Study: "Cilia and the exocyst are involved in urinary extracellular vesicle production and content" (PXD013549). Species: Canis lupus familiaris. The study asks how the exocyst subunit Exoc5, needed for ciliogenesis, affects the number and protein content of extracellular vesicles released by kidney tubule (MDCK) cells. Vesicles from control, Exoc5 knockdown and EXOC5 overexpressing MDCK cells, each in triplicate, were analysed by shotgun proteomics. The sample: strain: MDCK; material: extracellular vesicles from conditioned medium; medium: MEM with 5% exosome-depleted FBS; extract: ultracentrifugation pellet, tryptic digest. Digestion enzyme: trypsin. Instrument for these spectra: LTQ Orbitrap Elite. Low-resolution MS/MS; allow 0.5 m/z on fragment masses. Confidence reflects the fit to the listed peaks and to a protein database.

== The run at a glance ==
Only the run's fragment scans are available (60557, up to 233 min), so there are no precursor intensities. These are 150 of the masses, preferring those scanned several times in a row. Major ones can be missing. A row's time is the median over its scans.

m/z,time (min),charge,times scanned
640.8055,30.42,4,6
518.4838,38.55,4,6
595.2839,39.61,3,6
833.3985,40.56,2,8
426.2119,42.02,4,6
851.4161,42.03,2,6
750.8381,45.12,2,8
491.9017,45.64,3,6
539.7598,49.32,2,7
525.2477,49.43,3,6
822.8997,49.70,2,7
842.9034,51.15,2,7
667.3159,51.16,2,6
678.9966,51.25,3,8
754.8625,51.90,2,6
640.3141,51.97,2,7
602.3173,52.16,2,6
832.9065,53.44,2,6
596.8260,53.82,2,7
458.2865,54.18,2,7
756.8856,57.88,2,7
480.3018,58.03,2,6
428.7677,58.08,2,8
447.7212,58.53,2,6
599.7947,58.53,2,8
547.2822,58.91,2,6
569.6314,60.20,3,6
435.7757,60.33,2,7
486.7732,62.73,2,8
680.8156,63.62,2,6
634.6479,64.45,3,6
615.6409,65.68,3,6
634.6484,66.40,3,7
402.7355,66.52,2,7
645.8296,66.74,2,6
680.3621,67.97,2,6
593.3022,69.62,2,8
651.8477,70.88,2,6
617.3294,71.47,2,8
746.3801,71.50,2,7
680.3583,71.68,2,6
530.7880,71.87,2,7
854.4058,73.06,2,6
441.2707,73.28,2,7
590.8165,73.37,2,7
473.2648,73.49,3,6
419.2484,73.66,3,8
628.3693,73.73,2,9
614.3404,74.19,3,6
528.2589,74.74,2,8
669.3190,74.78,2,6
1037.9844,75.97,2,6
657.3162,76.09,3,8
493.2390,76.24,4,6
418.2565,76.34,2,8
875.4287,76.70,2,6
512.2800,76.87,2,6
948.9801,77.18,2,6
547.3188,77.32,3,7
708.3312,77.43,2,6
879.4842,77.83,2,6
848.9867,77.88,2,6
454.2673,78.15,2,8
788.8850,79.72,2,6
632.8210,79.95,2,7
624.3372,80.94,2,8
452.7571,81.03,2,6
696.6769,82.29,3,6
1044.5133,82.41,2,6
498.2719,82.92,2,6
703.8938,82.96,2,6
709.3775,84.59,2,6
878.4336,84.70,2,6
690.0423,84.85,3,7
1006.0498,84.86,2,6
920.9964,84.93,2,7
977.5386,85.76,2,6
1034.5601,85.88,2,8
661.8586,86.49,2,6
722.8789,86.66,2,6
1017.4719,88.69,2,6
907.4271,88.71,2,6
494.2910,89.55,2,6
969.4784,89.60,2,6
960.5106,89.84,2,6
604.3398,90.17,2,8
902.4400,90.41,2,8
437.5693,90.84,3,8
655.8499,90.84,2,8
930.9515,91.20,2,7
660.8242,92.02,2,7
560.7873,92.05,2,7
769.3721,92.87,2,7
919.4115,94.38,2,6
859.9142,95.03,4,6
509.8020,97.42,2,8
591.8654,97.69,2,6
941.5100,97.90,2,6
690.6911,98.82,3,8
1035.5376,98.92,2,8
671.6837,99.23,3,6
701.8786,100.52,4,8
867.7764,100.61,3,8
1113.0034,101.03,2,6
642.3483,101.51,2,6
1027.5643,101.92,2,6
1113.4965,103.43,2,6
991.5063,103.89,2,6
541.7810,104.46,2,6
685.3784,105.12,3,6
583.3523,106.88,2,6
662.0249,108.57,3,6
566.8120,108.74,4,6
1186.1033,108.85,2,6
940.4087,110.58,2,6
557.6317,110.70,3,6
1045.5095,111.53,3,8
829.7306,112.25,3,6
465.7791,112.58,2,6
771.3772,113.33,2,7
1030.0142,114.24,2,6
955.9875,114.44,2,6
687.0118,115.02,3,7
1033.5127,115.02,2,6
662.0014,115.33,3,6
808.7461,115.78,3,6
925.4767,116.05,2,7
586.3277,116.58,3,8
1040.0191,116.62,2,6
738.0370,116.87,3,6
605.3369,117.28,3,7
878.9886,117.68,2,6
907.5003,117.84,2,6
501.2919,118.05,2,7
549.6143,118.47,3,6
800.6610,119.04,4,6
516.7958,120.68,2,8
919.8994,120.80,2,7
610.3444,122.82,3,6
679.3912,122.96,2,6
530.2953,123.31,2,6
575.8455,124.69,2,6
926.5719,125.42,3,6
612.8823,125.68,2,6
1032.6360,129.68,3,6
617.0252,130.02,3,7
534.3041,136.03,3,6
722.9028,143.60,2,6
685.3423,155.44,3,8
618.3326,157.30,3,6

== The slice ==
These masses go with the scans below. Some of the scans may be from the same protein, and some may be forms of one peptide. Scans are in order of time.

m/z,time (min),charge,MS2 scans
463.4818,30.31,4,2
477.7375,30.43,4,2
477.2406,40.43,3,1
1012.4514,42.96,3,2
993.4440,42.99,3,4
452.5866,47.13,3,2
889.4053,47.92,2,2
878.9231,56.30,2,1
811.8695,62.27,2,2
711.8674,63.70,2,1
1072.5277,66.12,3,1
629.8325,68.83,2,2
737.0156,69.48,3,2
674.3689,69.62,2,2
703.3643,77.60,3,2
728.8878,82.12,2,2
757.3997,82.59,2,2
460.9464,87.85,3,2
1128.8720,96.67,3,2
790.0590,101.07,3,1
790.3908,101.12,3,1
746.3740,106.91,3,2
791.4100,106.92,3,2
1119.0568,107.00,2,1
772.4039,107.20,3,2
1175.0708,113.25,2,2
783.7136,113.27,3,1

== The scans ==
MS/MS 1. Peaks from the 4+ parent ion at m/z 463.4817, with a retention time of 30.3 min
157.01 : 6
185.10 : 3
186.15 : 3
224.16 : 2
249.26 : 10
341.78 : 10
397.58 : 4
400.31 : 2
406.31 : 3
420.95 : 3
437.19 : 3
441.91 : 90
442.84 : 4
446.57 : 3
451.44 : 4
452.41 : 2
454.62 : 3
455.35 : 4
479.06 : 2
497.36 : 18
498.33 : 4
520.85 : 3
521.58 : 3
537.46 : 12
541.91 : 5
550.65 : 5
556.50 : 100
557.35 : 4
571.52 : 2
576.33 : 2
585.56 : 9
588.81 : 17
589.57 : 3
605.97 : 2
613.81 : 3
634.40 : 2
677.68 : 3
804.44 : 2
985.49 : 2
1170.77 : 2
Candidates: {"SPGTRPEDEAEGKPPQR": "very strong"}
Source protein: Sodium- and chloride-dependent taurine transporter (SLC6A6, Q00589)
Marked peaks:
- 185.10: b2
- 249.26: y4 2+
- 341.78: y6 2+
- 400.31: y3
- 406.31: y7 2+
- 420.95: b8 2+
- 441.91: y8 2+
- 497.36: y4
- 498.33: y4 M+1
- 520.85: b10 2+
- 537.46: y14 3+
- 556.50: y15 3+
- 576.33: b11-H2O 2+
- 585.56: b11 2+
- 588.81: y16 3+
- 613.81: b12 2+
- 677.68: b13 2+

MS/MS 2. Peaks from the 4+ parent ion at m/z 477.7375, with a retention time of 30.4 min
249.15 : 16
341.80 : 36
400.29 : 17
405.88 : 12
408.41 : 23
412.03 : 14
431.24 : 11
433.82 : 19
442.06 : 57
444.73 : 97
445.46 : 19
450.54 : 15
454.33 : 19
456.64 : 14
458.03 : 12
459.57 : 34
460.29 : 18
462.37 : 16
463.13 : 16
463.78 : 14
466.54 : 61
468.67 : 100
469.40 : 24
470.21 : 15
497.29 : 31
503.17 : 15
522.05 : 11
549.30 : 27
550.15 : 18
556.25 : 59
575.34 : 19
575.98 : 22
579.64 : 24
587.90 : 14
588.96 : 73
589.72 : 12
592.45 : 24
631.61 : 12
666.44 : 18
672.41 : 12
Against scan 1, the neutral mass is about 57.02 Da heavier. Recurring here: that scan's y4, y6 2+, y8 2+ and y16 3+. Shifted by that mass, divided by the ion's charge: scan 1's b10 2+ to 549.30.
Candidates: {"[Carbamidomethyl]-SPGTRPEDEAEGKPPQR": "moderate"}
Source protein: Sodium- and chloride-dependent taurine transporter (SLC6A6, Q00589), if the peptide is right
Marked peaks:
- 341.80: y6 2+
- 400.29: y3 or b4
- 442.06: y8 2+
- 497.29: y4
- 549.30: b10 2+
- 556.25: b5
- 588.96: y16 3+

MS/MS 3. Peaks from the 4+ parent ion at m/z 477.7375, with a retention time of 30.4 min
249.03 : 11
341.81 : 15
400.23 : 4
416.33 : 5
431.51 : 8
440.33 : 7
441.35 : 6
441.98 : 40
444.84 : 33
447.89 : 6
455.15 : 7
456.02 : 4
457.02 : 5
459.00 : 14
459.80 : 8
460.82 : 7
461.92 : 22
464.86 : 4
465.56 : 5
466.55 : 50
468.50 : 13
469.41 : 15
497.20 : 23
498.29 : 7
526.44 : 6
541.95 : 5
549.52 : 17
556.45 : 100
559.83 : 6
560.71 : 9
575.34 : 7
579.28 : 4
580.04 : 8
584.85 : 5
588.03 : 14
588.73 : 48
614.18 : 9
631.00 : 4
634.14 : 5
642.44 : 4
Against scan 1, this peptide measures about 57.02 Da heavier. The peaks in common include that scan's y4, y6 2+, y8 2+ and y16 3+. Shifted by that mass, divided by the ion's charge: scan 1's b10 2+ to 549.52, b11 2+ to 614.18, b12 2+ to 642.44.
Candidates: {"[Carbamidomethyl]-SPGTRPEDEAEGKPPQR": "weak"}
Source protein: Sodium- and chloride-dependent taurine transporter (SLC6A6, Q00589), if the peptide is right
Marked peaks:
- 341.81: y6 2+
- 441.98: y8 2+
- 497.20: y4
- 498.29: y4 M+1
- 549.52: b10 2+
- 556.45: y15 3+ or b5
- 588.73: y16 3+
- 614.18: b11 2+
- 642.44: b12 2+

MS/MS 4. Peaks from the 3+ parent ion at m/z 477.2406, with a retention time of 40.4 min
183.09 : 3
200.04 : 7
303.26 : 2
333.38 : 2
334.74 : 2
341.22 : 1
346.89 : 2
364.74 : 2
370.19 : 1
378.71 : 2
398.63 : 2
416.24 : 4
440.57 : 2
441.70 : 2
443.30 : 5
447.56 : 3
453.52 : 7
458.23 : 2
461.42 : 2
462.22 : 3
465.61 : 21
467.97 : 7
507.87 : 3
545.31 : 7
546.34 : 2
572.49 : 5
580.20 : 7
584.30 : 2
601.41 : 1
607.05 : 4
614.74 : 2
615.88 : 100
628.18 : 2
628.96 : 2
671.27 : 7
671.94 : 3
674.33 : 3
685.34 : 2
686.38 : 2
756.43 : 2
Candidates: {"AQAEREAEELQR": "very strong"}
Source protein: Plectin (PLEC, A0A8P0N4L2)
Marked peaks:
- 183.09: b2-NH3
- 200.04: b2
- 378.71: b7 2+
- 416.24: y3
- 443.30: b8 2+
- 507.87: b9 2+
- 545.31: y4
- 546.34: y4 M+1
- 580.20: y9 2+
- 615.88: y10 2+
- 674.33: y5

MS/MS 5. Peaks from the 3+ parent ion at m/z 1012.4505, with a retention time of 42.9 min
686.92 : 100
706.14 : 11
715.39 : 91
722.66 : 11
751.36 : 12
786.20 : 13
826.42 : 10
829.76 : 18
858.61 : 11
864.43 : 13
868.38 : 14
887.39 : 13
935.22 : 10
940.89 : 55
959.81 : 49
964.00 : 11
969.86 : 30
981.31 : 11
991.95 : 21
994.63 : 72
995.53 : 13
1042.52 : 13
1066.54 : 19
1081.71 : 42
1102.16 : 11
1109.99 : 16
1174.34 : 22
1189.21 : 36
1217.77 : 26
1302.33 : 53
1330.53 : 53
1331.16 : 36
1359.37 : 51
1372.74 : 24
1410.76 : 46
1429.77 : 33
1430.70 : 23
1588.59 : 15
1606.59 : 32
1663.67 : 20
Candidates: unknown

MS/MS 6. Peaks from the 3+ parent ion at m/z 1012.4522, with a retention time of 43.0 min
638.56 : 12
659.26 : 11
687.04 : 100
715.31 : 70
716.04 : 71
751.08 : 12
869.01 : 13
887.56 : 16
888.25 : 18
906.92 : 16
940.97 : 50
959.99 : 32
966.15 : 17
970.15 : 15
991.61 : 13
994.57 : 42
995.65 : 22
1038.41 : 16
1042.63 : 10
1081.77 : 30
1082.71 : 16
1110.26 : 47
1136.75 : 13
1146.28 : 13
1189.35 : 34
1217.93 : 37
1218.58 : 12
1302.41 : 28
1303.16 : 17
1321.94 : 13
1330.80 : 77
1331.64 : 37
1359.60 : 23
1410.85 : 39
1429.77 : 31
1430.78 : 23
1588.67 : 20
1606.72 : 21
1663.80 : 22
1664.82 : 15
Candidates: {"ASC[Carbamidomethyl]GPESQSSGGSQGSAAPPGK[Carbamidomethyl]EGPYSEPSK": "very weak", "[Carbamidomethyl]-ASC[Carbamidomethyl]GPESQSSGGSQGSAAPPGKEGPYSEPSK": "very weak", "ASC[Carbamidomethyl]GPESQSSGGSQGSAAPPGKE[Carbamidomethyl]GPYSEPSK": "very weak", "ASC[Carbamidomethyl]GPESQSSGGSQGSAAPPGKEGPYSE[Carbamidomethyl]PSK": "very weak"}
The doubt is over which residue is modified.
Source protein: PALM2 and AKAP2 fusion (PALM2AKAP2, A0A8I3NMJ8), if the peptide is right
Marked peaks for the leading candidate:
- 715.31: y13 2+
- 751.08: y14 2+
- 887.56: y27 3+
- 959.99: y29 3+
- 966.15: y19 2+
- 991.61: b10
- 994.57: y20 2+
- 1110.26: y23 2+
- 1217.93: y25 2+
- 1218.58: y11-NH3
- 1302.41: b14-H2O
- 1330.80: y27 2+
- 1359.60: y28 2+ or b15-H2O
- 1429.77: y13
- 1430.78: y13 M+1
- 1588.67: b18-H2O
- 1606.72: b18

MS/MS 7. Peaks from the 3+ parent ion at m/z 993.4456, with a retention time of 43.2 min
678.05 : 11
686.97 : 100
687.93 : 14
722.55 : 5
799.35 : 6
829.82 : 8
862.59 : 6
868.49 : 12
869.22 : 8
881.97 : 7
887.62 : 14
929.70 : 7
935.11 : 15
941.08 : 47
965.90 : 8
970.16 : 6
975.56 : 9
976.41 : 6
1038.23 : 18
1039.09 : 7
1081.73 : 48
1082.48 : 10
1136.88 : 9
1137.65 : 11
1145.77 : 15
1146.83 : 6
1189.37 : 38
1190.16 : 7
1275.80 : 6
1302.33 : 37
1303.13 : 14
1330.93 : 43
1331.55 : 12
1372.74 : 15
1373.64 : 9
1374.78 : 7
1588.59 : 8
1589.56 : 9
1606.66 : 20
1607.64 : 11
Candidates: {"ASC[Carbamidomethyl]GPESQSSGGSQGSAAPPGKEGPYSEPSK": "strong"}
Source protein: PALM2 and AKAP2 fusion (PALM2AKAP2, A0A8I3NMJ8)
Marked peaks:
- 686.97: y13 2+
- 722.55: y14 2+
- 799.35: b8-H2O
- 829.82: y17 2+
- 868.49: y27 3+
- 887.62: y28 3+
- 929.70: b21 2+
- 941.08: y29 3+
- 965.90: y20 2+
- 975.56: y9-H2O
- 1038.23: y22 2+
- 1081.73: y23 2+
- 1145.77: y24 2+
- 1189.37: y25 2+
- 1275.80: y12
- 1302.33: y27 2+
- 1330.93: y28 2+
- 1372.74: y13
- 1373.64: y13 M+1
- 1588.59: b18-H2O
- 1589.56: b18-NH3
- 1606.66: b18
- 1607.64: b18 M+1

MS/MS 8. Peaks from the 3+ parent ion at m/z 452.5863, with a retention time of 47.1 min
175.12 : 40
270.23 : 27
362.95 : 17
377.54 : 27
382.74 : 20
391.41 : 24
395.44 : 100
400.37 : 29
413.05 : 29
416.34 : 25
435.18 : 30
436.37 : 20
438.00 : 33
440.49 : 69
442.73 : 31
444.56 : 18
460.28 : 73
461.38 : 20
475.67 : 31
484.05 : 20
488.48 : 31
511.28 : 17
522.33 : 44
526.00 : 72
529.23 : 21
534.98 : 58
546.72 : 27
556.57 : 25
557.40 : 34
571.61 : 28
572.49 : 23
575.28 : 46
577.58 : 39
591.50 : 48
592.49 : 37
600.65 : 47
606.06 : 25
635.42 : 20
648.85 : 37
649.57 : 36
Candidates: {"RRPELEDATLR": "very strong"}
Source protein: Plectin (PLEC, A0A8P0N4L2)
Marked peaks:
- 175.12: y1
- 270.23: y2-H2O or b4 2+
- 391.41: b6 2+
- 460.28: y4
- 461.38: y4 M+1
- 511.28: a4
- 522.33: y9 2+
- 534.98: b9 2+
- 575.28: y5
- 591.50: b10 2+
- 600.65: y10 2+

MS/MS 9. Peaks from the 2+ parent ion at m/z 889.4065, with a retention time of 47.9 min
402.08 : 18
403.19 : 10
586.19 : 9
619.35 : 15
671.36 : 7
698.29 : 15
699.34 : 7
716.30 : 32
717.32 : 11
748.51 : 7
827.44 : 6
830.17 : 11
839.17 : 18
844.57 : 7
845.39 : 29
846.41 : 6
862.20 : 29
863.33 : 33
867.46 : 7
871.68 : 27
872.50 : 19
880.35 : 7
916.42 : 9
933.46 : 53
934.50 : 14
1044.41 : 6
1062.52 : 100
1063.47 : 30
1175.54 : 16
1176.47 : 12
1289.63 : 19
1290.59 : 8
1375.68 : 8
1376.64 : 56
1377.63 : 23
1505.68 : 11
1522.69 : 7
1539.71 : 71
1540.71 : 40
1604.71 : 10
Candidates: {"THYSNIEANESEEVR": "very strong"}
Source protein: Calpain small subunit 1 (CAPNS1, A0A8I3MEZ7)
Marked peaks:
- 402.08: b3
- 586.19: b5-NH3
- 619.35: y5
- 698.29: b6-H2O
- 716.30: b6
- 717.32: b6 M+1
- 748.51: y6
- 827.44: b7-H2O
- 839.17: y14 2+
- 844.57: y7-H2O
- 845.39: b7
- 846.41: b7 M+1
- 880.35: parent-H2O 2+
- 916.42: b8
- 933.46: y8
- 934.50: y8 M+1
- 1044.41: y9-H2O
- 1062.52: y9
- 1063.47: y9 M+1
- 1175.54: y10
- 1176.47: y10 M+1
- 1289.63: y11
- 1290.59: y11 M+1
- 1375.68: b12
- 1376.64: y12
- 1377.63: y12 M+1
- 1522.69: y13-NH3
- 1539.71: y13
- 1540.71: y13 M+1

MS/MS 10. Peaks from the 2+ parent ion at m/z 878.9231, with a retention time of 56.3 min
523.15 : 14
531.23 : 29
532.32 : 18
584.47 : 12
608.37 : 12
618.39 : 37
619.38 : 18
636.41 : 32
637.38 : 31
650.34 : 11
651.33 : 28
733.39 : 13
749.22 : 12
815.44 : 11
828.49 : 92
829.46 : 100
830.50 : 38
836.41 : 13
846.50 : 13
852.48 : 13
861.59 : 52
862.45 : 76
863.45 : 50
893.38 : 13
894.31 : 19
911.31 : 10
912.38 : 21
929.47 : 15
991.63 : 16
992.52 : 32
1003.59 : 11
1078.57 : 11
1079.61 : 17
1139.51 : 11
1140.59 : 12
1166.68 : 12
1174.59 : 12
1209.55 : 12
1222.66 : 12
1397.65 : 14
Candidates: {"SSSVGSSSSYPISPATSR": "strong"}
Source protein: Plectin (PLEC, A0A8P0N4L2)
Marked peaks:
- 531.23: y5
- 618.39: y6
- 619.38: y6 M+1
- 651.33: a8
- 828.49: y8
- 929.47: b10
- 991.63: y9
- 1078.57: y10
- 1139.51: b12

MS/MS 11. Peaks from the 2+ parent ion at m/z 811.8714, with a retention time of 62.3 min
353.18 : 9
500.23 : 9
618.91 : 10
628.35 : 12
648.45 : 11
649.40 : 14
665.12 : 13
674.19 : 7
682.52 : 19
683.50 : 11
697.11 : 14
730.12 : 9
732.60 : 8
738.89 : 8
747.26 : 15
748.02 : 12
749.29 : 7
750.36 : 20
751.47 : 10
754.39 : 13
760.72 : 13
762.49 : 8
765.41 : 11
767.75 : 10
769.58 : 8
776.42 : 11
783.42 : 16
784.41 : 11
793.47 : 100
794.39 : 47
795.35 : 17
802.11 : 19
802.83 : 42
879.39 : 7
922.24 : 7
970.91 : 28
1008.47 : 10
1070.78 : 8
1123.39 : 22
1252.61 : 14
Candidates: {"EEQLDEEHLESHK": "very strong"}
Source protein: PALM2 and AKAP2 fusion (PALM2AKAP2, A0A8I3NMJ8)
Marked peaks:
- 353.18: y3-H2O
- 500.23: y4 or b4
- 618.91: y10 2+
- 747.26: y12 2+
- 750.36: y6
- 751.47: y6 M+1
- 802.83: parent-H2O 2+
- 879.39: y7
- 1008.47: y8
- 1123.39: y9 or b9
- 1252.61: b10

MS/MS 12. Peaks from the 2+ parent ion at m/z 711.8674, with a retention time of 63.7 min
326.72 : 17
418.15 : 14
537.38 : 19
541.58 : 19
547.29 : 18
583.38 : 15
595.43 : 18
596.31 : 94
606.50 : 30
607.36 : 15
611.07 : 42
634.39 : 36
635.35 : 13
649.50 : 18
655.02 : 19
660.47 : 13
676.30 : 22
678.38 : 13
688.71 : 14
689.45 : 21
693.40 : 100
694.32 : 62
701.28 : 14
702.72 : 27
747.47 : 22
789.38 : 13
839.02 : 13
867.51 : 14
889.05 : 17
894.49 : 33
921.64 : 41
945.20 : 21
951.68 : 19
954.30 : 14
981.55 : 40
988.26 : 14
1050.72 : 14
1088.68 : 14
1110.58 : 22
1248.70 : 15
Candidates: {"ALQESFLSEKDR": "very strong"}
Source protein: Plectin (PLEC, A0A8P0N4L2)
Marked peaks:
- 418.15: y3
- 547.29: y4
- 611.07: y10-H2O 2+
- 634.39: y5
- 635.35: y5 M+1
- 676.30: b6
- 702.72: parent-H2O 2+
- 747.47: y6
- 789.38: b7
- 894.49: y7
- 981.55: y8
- 1110.58: y9
- 1248.70: b11

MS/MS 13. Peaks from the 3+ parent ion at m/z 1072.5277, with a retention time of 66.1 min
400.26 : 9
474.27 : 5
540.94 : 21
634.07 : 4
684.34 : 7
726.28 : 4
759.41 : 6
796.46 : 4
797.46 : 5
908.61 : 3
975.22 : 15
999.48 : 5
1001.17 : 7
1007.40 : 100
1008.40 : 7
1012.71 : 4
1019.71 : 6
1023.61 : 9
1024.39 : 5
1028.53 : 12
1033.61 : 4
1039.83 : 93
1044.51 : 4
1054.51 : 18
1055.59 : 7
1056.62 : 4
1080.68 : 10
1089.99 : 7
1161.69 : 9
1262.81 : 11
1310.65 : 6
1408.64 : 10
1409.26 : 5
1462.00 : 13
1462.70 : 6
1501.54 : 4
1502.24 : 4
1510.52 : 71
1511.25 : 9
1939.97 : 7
Candidates: {"VPPPTEATTGSPGGAQAEATEAN[Deamidated]GRAPALDQPR": "strong"}
Source protein: PALM2 and AKAP2 fusion (PALM2AKAP2, A0A8I3NMJ8)
Marked peaks:
- 400.26: y3
- 474.27: b5-H2O
- 540.94: y10 2+
- 634.07: y12 2+
- 796.46: y7
- 1007.40: y31 3+
- 1012.71: y20 2+
- 1023.61: y9
- 1039.83: y32 3+
- 1080.68: y10
- 1089.99: y22 2+
- 1161.69: y24 2+
- 1262.81: y26 2+
- 1408.64: b30 2+
- 1462.00: y30 2+
- 1510.52: y31 2+

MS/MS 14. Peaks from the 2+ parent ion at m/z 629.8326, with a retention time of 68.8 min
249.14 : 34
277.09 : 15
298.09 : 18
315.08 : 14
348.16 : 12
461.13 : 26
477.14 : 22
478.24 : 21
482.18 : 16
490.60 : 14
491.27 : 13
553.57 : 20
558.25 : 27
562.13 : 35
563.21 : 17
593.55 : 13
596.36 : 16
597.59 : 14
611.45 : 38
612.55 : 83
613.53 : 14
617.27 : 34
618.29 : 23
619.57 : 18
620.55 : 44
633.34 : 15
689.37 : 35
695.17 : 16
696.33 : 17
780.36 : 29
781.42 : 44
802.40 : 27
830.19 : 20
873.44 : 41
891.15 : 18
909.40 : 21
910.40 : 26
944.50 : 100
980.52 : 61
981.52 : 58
Candidates: {"WQAALAQTDVR": "very strong"}
Source protein: Plectin (PLEC, A0A8P0N4L2)
Marked peaks:
- 298.09: b2-NH3
- 315.08: b2
- 618.29: y5
- 620.55: parent-H2O 2+
- 689.37: y6
- 802.40: y7
- 873.44: y8
- 944.50: y9

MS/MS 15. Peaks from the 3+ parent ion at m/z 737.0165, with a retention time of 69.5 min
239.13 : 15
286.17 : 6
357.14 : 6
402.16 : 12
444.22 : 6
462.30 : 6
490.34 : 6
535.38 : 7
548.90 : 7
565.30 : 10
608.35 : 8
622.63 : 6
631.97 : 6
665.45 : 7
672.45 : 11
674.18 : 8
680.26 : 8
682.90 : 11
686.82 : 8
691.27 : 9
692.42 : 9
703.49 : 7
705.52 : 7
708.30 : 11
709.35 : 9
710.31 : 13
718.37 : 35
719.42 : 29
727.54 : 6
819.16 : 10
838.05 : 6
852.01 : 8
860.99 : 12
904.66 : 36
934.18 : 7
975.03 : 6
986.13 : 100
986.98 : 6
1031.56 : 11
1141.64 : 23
Candidates: {"THYSNIEANESEEVRQFR": "strong"}
Source protein: Calpain small subunit 1 (CAPNS1, A0A8I3MEZ7)
Marked peaks:
- 239.13: b2
- 402.16: b3
- 682.90: y11 2+
- 703.49: y17 3+
- 705.52: y5
- 852.01: y14-H2O 2+
- 860.99: y14 2+
- 904.66: y15 2+
- 986.13: y16 2+

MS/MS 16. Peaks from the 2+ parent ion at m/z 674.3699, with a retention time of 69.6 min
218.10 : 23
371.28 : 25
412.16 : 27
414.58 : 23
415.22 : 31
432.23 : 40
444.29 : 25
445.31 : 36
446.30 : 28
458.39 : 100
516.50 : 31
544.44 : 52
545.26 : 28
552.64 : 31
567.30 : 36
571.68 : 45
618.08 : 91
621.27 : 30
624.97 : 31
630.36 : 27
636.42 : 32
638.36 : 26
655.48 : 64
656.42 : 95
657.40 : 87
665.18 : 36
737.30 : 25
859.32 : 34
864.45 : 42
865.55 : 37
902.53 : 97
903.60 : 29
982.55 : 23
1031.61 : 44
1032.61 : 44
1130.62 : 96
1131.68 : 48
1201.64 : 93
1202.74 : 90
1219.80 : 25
Candidates: {"LEQLFRDEVAK": "very strong"}
Source protein: Plectin (PLEC, A0A8P0N4L2)
Marked peaks:
- 218.10: y2
- 371.28: b3
- 446.30: y4
- 516.50: b8 2+
- 618.08: y10 2+
- 665.18: parent-H2O 2+
- 864.45: y7
- 902.53: b7
- 903.60: b7 M+1
- 1031.61: b8
- 1130.62: b9
- 1131.68: b9 M+1
- 1201.64: b10

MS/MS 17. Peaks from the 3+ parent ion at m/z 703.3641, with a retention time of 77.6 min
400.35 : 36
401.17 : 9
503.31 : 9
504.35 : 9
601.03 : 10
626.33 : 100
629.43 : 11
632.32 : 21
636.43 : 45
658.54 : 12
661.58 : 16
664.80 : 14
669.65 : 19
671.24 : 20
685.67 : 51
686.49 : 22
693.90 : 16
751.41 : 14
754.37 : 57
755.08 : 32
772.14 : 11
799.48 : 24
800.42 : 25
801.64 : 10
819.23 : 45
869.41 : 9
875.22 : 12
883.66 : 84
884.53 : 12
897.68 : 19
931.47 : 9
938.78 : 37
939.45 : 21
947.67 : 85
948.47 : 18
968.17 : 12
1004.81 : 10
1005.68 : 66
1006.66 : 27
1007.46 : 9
Candidates: {"TLQEEHVAVAQLREEAER": "strong"}
Source protein: Plectin (PLEC, A0A8P0N4L2)
Marked peaks:
- 601.03: y10 2+
- 632.32: y16 3+
- 636.43: y11 2+
- 685.67: y12 2+
- 754.37: y13 2+
- 819.23: y14 2+
- 883.66: y15 2+
- 947.67: y16 2+

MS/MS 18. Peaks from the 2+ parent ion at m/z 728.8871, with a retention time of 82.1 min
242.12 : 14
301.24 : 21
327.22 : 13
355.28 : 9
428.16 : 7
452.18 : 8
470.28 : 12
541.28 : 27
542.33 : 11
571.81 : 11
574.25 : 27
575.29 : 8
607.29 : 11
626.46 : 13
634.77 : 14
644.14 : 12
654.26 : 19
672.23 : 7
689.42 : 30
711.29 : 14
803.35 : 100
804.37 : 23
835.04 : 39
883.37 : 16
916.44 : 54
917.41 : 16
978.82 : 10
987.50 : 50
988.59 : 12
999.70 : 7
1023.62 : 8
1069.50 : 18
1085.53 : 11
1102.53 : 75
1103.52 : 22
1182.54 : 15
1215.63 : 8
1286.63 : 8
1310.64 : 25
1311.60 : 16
Candidates: {"VAAIDALNDGELQK": "very strong"}
Source protein: STI1 domain-containing protein (A0A8C0RRQ5)
Marked peaks:
- 242.12: b3
- 327.22: a4
- 355.28: b4
- 452.18: b5-H2O
- 470.28: b5
- 541.28: b6
- 542.33: b6 M+1
- 574.25: y5
- 575.29: y5 M+1
- 634.77: y12-H2O 2+
- 644.14: y12 2+
- 654.26: b7
- 672.23: y6-NH3
- 689.42: y6
- 803.35: y7
- 804.37: y7 M+1
- 883.37: b9
- 916.44: y8
- 917.41: y8 M+1
- 987.50: y9
- 988.59: y9 M+1
- 1069.50: b11
- 1085.53: y10-NH3
- 1102.53: y10
- 1103.52: y10 M+1
- 1182.54: b12
- 1215.63: y11
- 1286.63: y12
- 1310.64: b13
- 1311.60: b13 M+1

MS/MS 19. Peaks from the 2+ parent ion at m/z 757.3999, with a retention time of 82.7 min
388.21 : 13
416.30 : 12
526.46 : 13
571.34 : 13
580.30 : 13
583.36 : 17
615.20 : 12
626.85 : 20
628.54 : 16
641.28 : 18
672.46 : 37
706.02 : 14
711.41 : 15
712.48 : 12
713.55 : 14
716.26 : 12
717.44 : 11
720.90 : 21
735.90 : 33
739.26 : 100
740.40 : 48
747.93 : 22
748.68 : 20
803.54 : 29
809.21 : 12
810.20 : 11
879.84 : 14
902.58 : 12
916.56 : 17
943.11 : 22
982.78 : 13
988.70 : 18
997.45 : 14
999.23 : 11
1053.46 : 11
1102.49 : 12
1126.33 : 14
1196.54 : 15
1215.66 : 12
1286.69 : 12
Against scan 18, the neutral mass is about 57.03 Da heavier. Recurring here: scan 18's y7, y8, y10, y11 and y12. Shifted by that mass: scan 18's b7 to 711.41.
Candidates: {"[Carbamidomethyl]-VAAIDALNDGELQK": "moderate"}
Source protein: STI1 domain-containing protein (A0A8C0RRQ5), if the peptide is right
Marked peaks:
- 388.21: y3
- 580.30: b6-H2O
- 672.46: y6-NH3
- 711.41: b7
- 803.54: y7
- 916.56: y8
- 997.45: b10
- 1102.49: y10
- 1215.66: y11
- 1286.69: y12

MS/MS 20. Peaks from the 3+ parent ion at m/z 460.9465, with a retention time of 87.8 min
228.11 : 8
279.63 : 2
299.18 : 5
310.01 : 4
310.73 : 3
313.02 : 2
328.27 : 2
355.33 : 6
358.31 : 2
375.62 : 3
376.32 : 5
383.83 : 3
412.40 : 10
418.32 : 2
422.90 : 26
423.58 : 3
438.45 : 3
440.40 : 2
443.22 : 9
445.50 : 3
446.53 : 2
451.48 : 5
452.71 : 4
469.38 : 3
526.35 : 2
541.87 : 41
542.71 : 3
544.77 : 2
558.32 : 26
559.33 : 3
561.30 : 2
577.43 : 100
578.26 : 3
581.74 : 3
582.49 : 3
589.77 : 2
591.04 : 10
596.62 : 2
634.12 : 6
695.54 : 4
Candidates: {"GGIAGLLLKPANEK": "very strong"}
Source protein: Plectin (PLEC, A0A8P0N4L2)
Marked peaks:
- 228.11: b3
- 299.18: b4
- 412.40: b9 2+
- 422.90: y12 3+
- 443.22: y4-H2O
- 469.38: b6
- 541.87: y10 2+
- 558.32: y5
- 559.33: y5 M+1
- 577.43: y11 2+
- 582.49: b7
- 634.12: y12 2+
- 695.54: b8

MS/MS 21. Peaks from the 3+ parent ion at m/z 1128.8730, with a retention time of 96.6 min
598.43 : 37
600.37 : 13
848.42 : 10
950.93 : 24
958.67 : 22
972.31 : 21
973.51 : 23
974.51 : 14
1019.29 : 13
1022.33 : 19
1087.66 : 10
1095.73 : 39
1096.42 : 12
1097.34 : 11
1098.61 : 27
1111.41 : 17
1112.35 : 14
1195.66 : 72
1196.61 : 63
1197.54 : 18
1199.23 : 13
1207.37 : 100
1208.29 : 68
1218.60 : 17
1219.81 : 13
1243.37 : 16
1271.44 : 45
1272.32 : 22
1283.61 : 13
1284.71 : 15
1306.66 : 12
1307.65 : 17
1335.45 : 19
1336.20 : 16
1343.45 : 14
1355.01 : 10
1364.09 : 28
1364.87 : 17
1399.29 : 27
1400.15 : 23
Candidates: {"ESLEEAGGAGAPGSEKPQSMFEPPQVSSPVQEK": "strong"}
Source protein: PALM2 and AKAP2 fusion (PALM2AKAP2, A0A8I3NMJ8)
Marked peaks:
- 598.43: y11 2+
- 600.37: y5
- 848.42: b18 2+
- 972.31: b11
- 1019.29: y30 3+
- 1022.33: y18 2+ or b21-H2O 2+
- 1095.73: b22 2+
- 1098.61: y10
- 1195.66: y11
- 1196.61: y11 M+1
- 1207.37: y22 2+
- 1271.44: y24 2+
- 1307.65: y12-NH3
- 1335.45: y26 2+
- 1364.09: y27 2+
- 1399.29: y28 2+

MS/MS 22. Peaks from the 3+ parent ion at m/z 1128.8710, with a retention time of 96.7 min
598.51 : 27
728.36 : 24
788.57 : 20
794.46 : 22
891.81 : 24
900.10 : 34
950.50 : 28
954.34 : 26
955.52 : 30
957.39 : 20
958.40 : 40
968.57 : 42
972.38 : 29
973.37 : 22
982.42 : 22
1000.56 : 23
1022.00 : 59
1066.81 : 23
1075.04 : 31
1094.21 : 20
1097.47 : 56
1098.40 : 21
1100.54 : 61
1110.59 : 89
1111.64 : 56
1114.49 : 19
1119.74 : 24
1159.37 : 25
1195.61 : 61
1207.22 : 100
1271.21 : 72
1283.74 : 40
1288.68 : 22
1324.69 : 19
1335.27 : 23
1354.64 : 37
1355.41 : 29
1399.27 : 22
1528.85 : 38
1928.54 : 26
The same precursor as scan 21 and at about the same time. The peaks in common include scan 21's b11, y11, y11 2+, y22 2+, y24 2+, y26 2+ and y28 2+.
Candidates: {"ESLEEAGGAGAPGSEKPQSMFEPPQVSSPVQEK": "strong"}
Source protein: PALM2 and AKAP2 fusion (PALM2AKAP2, A0A8I3NMJ8)
Marked peaks:
- 598.51: y11 2+
- 891.81: b19 2+
- 954.34: b11-H2O
- 957.39: b20 2+
- 958.40: y17 2+
- 972.38: b11
- 973.37: b11 M+1
- 1022.00: y18 2+
- 1195.61: y11
- 1207.22: y22 2+
- 1271.21: y24 2+
- 1324.69: y12
- 1335.27: y26 2+
- 1399.27: y28 2+

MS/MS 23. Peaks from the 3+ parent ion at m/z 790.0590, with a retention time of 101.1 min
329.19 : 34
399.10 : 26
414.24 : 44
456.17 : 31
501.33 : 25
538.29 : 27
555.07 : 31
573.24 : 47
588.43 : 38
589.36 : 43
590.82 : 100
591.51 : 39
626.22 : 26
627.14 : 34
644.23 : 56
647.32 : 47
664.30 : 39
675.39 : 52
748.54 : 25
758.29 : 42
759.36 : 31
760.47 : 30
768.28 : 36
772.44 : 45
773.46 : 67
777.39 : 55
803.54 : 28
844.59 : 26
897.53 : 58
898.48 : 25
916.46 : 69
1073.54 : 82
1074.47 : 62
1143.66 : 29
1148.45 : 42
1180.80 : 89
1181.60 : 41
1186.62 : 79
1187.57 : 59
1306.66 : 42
Candidates: {"RVDSAEWGGDLPSVEAQLGSHR as its M+2 isotope": "strong"}
Source protein: Plectin (PLEC, A0A8P0N4L2)
Marked peaks:
- 399.10: y3
- 456.17: y4
- 501.33: a5
- 590.82: y11 2+
- 647.32: y12 2+
- 844.59: b7
- 897.53: y8
- 898.48: y8 M+1
- 1073.54: b10
- 1074.47: b10 M+1
- 1180.80: y11
- 1181.60: y11 M+1
- 1186.62: b11
- 1187.57: b11 M+1

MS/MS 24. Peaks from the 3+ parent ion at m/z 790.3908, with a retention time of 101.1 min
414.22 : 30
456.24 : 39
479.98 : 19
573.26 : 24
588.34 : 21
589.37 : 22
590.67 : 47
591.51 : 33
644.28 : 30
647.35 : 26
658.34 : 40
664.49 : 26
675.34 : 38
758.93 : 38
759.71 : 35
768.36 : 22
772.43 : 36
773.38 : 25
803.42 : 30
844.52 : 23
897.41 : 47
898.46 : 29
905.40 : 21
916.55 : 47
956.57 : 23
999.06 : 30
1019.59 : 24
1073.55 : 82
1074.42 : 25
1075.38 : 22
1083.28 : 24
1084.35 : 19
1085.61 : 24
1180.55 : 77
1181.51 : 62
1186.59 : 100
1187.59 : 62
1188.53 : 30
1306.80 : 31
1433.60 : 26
Candidates: {"RVDSAEWGGDLPSVEAQLGSHR as its M+3 isotope": "strong"}
Source protein: Plectin (PLEC, A0A8P0N4L2)
Marked peaks:
- 456.24: y4
- 479.98: b9 2+
- 590.67: y11 2+
- 647.35: y12 2+
- 658.34: b6
- 768.36: y7
- 844.52: b7
- 897.41: y8
- 898.46: y8 M+1
- 1073.55: b10
- 1074.42: b10 M+1
- 1180.55: y11
- 1181.51: y11 M+1
- 1186.59: b11
- 1187.59: b11 M+1

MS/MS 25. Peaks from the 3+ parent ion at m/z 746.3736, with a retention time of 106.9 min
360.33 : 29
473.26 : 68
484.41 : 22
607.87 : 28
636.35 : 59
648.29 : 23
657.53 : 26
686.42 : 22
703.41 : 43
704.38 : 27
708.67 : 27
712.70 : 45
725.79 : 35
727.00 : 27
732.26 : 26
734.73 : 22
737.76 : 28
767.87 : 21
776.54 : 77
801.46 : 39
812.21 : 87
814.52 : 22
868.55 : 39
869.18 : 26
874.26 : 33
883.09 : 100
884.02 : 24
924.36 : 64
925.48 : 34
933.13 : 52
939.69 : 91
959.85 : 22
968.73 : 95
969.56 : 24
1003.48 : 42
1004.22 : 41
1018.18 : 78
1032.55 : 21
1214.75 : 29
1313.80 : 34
Candidates: {"TTVAELAQREDVC[Carbamidomethyl]QYLQGR": "very strong"}
Source protein: Plectin (PLEC, A0A8P0N4L2)
Marked peaks:
- 360.33: y3
- 473.26: y4
- 484.41: b5-H2O
- 607.87: b11 2+
- 636.35: y5
- 648.29: b12-H2O 2+
- 657.53: b12 2+
- 686.42: b7
- 712.70: y11 2+
- 737.76: b13 2+
- 776.54: y12 2+
- 801.46: b14 2+
- 812.21: y13 2+
- 814.52: b8
- 868.55: y14 2+
- 883.09: b15 2+
- 924.36: y7
- 925.48: y7 M+1
- 933.13: y15 2+
- 939.69: b16 2+
- 968.73: y16 2+
- 1003.48: b17 2+
- 1018.18: y17 2+
- 1214.75: b11
- 1313.80: b12

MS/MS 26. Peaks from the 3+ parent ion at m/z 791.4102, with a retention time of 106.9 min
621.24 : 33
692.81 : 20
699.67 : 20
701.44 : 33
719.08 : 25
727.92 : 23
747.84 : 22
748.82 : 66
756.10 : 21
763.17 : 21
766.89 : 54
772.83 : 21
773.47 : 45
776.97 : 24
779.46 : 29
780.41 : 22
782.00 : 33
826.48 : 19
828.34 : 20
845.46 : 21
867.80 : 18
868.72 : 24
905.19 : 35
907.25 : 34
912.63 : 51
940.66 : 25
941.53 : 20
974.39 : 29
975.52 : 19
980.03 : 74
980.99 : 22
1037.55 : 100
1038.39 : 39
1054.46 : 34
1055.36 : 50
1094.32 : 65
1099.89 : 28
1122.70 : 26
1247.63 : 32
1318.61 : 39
Candidates: {"[Carbamidomethyl]-KIDGQQTIIAC[Carbamidomethyl]IESHQFQAK": "weak", "K[Carbamidomethyl]IDGQQTIIAC[Carbamidomethyl]IESHQFQAK": "very weak"}
The doubt is over which residue is modified.
Source protein: F-actin-capping protein subunit alpha-2 (CAPZA2, A0M8V0), if the peptide is right
Marked peaks for the leading candidate:
- 621.24: y5
- 699.67: b12 2+
- 719.08: b18 3+
- 772.83: y13 2+
- 828.34: b7
- 845.46: y7
- 940.66: b16 2+
- 974.39: y8
- 975.52: y8 M+1
- 980.03: y17 2+
- 1037.55: y18 2+
- 1054.46: b9
- 1094.32: y19 2+
- 1247.63: y10
- 1318.61: y11

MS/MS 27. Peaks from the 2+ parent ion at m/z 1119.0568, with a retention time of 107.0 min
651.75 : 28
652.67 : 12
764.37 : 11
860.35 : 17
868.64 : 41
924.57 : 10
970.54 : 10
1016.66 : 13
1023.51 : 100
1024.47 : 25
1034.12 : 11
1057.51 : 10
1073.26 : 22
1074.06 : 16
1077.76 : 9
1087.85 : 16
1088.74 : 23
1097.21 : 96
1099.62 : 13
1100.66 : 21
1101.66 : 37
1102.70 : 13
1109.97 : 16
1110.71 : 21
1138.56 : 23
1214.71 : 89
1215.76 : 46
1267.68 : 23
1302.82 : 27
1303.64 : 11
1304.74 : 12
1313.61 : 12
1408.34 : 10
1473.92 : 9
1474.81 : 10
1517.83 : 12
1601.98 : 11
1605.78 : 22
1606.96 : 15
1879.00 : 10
The same neutral mass as scan 25, in a different charge state and at about the same time. Shared peaks include that scan's b11, b12, y7 and y14 2+.
Candidates: {"TTVAELAQREDVC[Carbamidomethyl]QYLQGR": "strong"}
Source protein: Plectin (PLEC, A0A8P0N4L2)
Marked peaks:
- 764.37: y6
- 868.64: y14 2+
- 924.57: y7
- 970.54: b9
- 1023.51: y8
- 1024.47: y8 M+1
- 1099.62: b10
- 1109.97: parent-H2O 2+
- 1138.56: y9
- 1214.71: b11
- 1215.76: b11 M+1
- 1267.68: y10
- 1313.61: b12
- 1605.78: y13-NH3
- 1606.96: y13-NH3 M+1

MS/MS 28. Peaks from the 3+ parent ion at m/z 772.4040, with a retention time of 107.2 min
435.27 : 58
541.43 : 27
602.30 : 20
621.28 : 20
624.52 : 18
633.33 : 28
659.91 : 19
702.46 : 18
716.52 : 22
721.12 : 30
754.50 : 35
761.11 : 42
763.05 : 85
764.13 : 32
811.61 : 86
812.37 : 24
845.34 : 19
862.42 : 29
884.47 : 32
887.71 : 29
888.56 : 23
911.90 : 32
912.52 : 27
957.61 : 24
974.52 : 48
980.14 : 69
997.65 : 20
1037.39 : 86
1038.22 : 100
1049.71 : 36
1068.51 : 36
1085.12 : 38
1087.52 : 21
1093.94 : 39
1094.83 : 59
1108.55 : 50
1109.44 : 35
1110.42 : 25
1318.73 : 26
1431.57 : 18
Candidates: {"KIDGQQTIIAC[Carbamidomethyl]IESHQFQAK": "very strong"}
Source protein: F-actin-capping protein subunit alpha-2 (CAPZA2, A0M8V0)
Marked peaks:
- 621.28: y5
- 624.52: y10 2+
- 659.91: y11 2+
- 716.52: y12 2+
- 845.34: y7
- 884.47: b8
- 887.71: y15 2+
- 911.90: b16 2+
- 974.52: y8
- 980.14: y17 2+
- 997.65: b9
- 1037.39: y18 2+
- 1049.71: b18 2+
- 1068.51: b10
- 1085.12: b19 2+
- 1087.52: y9
- 1093.94: y19 2+
- 1318.73: y11
- 1431.57: y12

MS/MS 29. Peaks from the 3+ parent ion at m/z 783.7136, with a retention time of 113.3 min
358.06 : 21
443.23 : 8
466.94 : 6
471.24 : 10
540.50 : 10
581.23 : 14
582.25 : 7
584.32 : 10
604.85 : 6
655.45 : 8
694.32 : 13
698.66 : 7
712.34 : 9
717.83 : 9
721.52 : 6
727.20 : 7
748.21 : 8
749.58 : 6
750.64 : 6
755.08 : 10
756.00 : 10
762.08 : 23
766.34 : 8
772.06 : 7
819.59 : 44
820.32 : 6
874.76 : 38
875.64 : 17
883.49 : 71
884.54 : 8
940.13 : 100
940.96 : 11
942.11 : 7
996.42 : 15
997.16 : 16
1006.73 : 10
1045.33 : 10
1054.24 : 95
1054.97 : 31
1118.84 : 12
Candidates: {"LEDLLQDAQDEKEQLNEYR": "very strong"}
Source protein: Plectin (PLEC, A0A8P0N4L2)
Marked peaks:
- 358.06: b3
- 443.23: a4
- 471.24: b4
- 581.23: y4
- 584.32: b5
- 604.85: y9 2+
- 694.32: y5
- 712.34: b6
- 717.83: y11-NH3 2+ or y11-H2O 2+
- 762.08: y12 2+
- 819.59: y13 2+
- 883.49: y14 2+
- 940.13: y15 2+
- 996.42: y16 2+
- 1006.73: b17 2+
- 1054.24: y17 2+
- 1118.84: y18 2+

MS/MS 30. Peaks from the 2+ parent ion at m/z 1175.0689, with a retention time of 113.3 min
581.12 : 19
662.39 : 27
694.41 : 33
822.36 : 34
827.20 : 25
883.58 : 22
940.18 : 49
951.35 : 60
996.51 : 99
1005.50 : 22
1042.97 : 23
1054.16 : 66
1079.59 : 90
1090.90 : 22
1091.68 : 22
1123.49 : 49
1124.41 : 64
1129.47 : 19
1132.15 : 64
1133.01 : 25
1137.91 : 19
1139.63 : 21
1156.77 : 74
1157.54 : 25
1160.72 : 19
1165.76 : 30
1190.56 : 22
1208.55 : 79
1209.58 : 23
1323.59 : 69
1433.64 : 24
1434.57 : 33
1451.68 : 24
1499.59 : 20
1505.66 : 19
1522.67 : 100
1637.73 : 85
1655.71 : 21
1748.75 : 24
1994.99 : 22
Same neutral mass as scan 29, in a different charge state and at about the same time. Shared peaks include scan 29's y4, y5, y14 2+, y15 2+, y16 2+ and y17 2+.
Candidates: {"LEDLLQDAQDEKEQLNEYR": "very strong"}
Source protein: Plectin (PLEC, A0A8P0N4L2)
Marked peaks:
- 581.12: y4
- 662.39: y10 2+
- 694.41: y5
- 822.36: y6
- 827.20: b7
- 883.58: y14 2+
- 940.18: y15 2+
- 951.35: y7
- 996.51: y16 2+
- 1054.16: y17 2+
- 1079.59: y8
- 1123.49: b10-H2O
- 1190.56: y9-H2O
- 1208.55: y9
- 1209.58: y9 M+1
- 1323.59: y10
- 1433.64: y11-H2O
- 1434.57: y11-NH3
- 1451.68: y11
- 1499.59: a13
- 1505.66: y12-NH3
- 1522.67: y12
- 1637.73: y13
- 1655.71: b14
- 1748.75: y14-NH3
- 1994.99: b17-NH3

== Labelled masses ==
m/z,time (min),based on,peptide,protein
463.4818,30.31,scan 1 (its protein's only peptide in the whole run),SPGTRPEDEAEGKPPQR,SLC6A6 (rests on one peptide)
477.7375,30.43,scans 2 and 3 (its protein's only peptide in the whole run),[Carbamidomethyl]-SPGTRPEDEAEGKPPQR (uncertain),"SLC6A6, if the peptide is right (rests on one peptide)"
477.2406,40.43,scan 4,AQAEREAEELQR,PLEC
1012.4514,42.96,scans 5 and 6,ASC[Carbamidomethyl]GPESQSSGGSQGSAAPPGK[Carbamidomethyl]EGPYSEPSK (only a guess),"PALM2AKAP2, if the peptide is right"
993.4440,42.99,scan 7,ASC[Carbamidomethyl]GPESQSSGGSQGSAAPPGKEGPYSEPSK,PALM2AKAP2
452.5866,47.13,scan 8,RRPELEDATLR,PLEC
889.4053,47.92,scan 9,THYSNIEANESEEVR,CAPNS1
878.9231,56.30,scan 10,SSSVGSSSSYPISPATSR,PLEC
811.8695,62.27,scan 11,EEQLDEEHLESHK,PALM2AKAP2
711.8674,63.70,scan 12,ALQESFLSEKDR,PLEC
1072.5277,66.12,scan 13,VPPPTEATTGSPGGAQAEATEAN[Deamidated]GRAPALDQPR,PALM2AKAP2
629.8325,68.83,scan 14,WQAALAQTDVR,PLEC
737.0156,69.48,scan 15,THYSNIEANESEEVRQFR,CAPNS1
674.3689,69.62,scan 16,LEQLFRDEVAK,PLEC
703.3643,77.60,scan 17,TLQEEHVAVAQLREEAER,PLEC
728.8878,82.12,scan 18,VAAIDALNDGELQK,STI1 domain-containing protein (A0A8C0RRQ5)
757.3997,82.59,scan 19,[Carbamidomethyl]-VAAIDALNDGELQK (uncertain),"STI1 domain-containing protein (A0A8C0RRQ5), if the peptide is right"
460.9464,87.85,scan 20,GGIAGLLLKPANEK,PLEC
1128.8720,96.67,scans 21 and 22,ESLEEAGGAGAPGSEKPQSMFEPPQVSSPVQEK,PALM2AKAP2
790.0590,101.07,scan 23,RVDSAEWGGDLPSVEAQLGSHR as its M+2 isotope,PLEC
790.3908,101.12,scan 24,RVDSAEWGGDLPSVEAQLGSHR as its M+3 isotope,PLEC
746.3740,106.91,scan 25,TTVAELAQREDVC[Carbamidomethyl]QYLQGR,PLEC
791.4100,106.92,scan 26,[Carbamidomethyl]-KIDGQQTIIAC[Carbamidomethyl]IESHQFQAK (only a guess),"CAPZA2, if the peptide is right"
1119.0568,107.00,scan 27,TTVAELAQREDVC[Carbamidomethyl]QYLQGR,PLEC
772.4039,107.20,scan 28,KIDGQQTIIAC[Carbamidomethyl]IESHQFQAK,CAPZA2
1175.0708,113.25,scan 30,LEDLLQDAQDEKEQLNEYR,PLEC
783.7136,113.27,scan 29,LEDLLQDAQDEKEQLNEYR,PLEC

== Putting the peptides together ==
- Scans 4, 8, 10, 12, 14, 16, 17, 20, 23, 24, 25, 27, 29 and 30: 11 peptides of Plectin (PLEC, A0A8P0N4L2). These scans cover residues 669-679, 694-715, 916-934, 1344-1354, 1540-1551, 1751-1768, 2646-2657, 2672-2682, 2833-2865 and 4403-4420 of its 4703 residues.
- Scans 7, 11, 13, 21 and 22: 4 peptides of PALM2 and AKAP2 fusion (PALM2AKAP2, A0A8I3NMJ8). These scans cover residues 800-832, 938-950, 1086-1116 and 1298-1330 of its 1554 residues. Scan 6 may belong here too.
- Scans 9 and 15: 2 peptides of Calpain small subunit 1 (CAPNS1, A0A8I3MEZ7). These scans cover residues 82-99 of its 275 residues.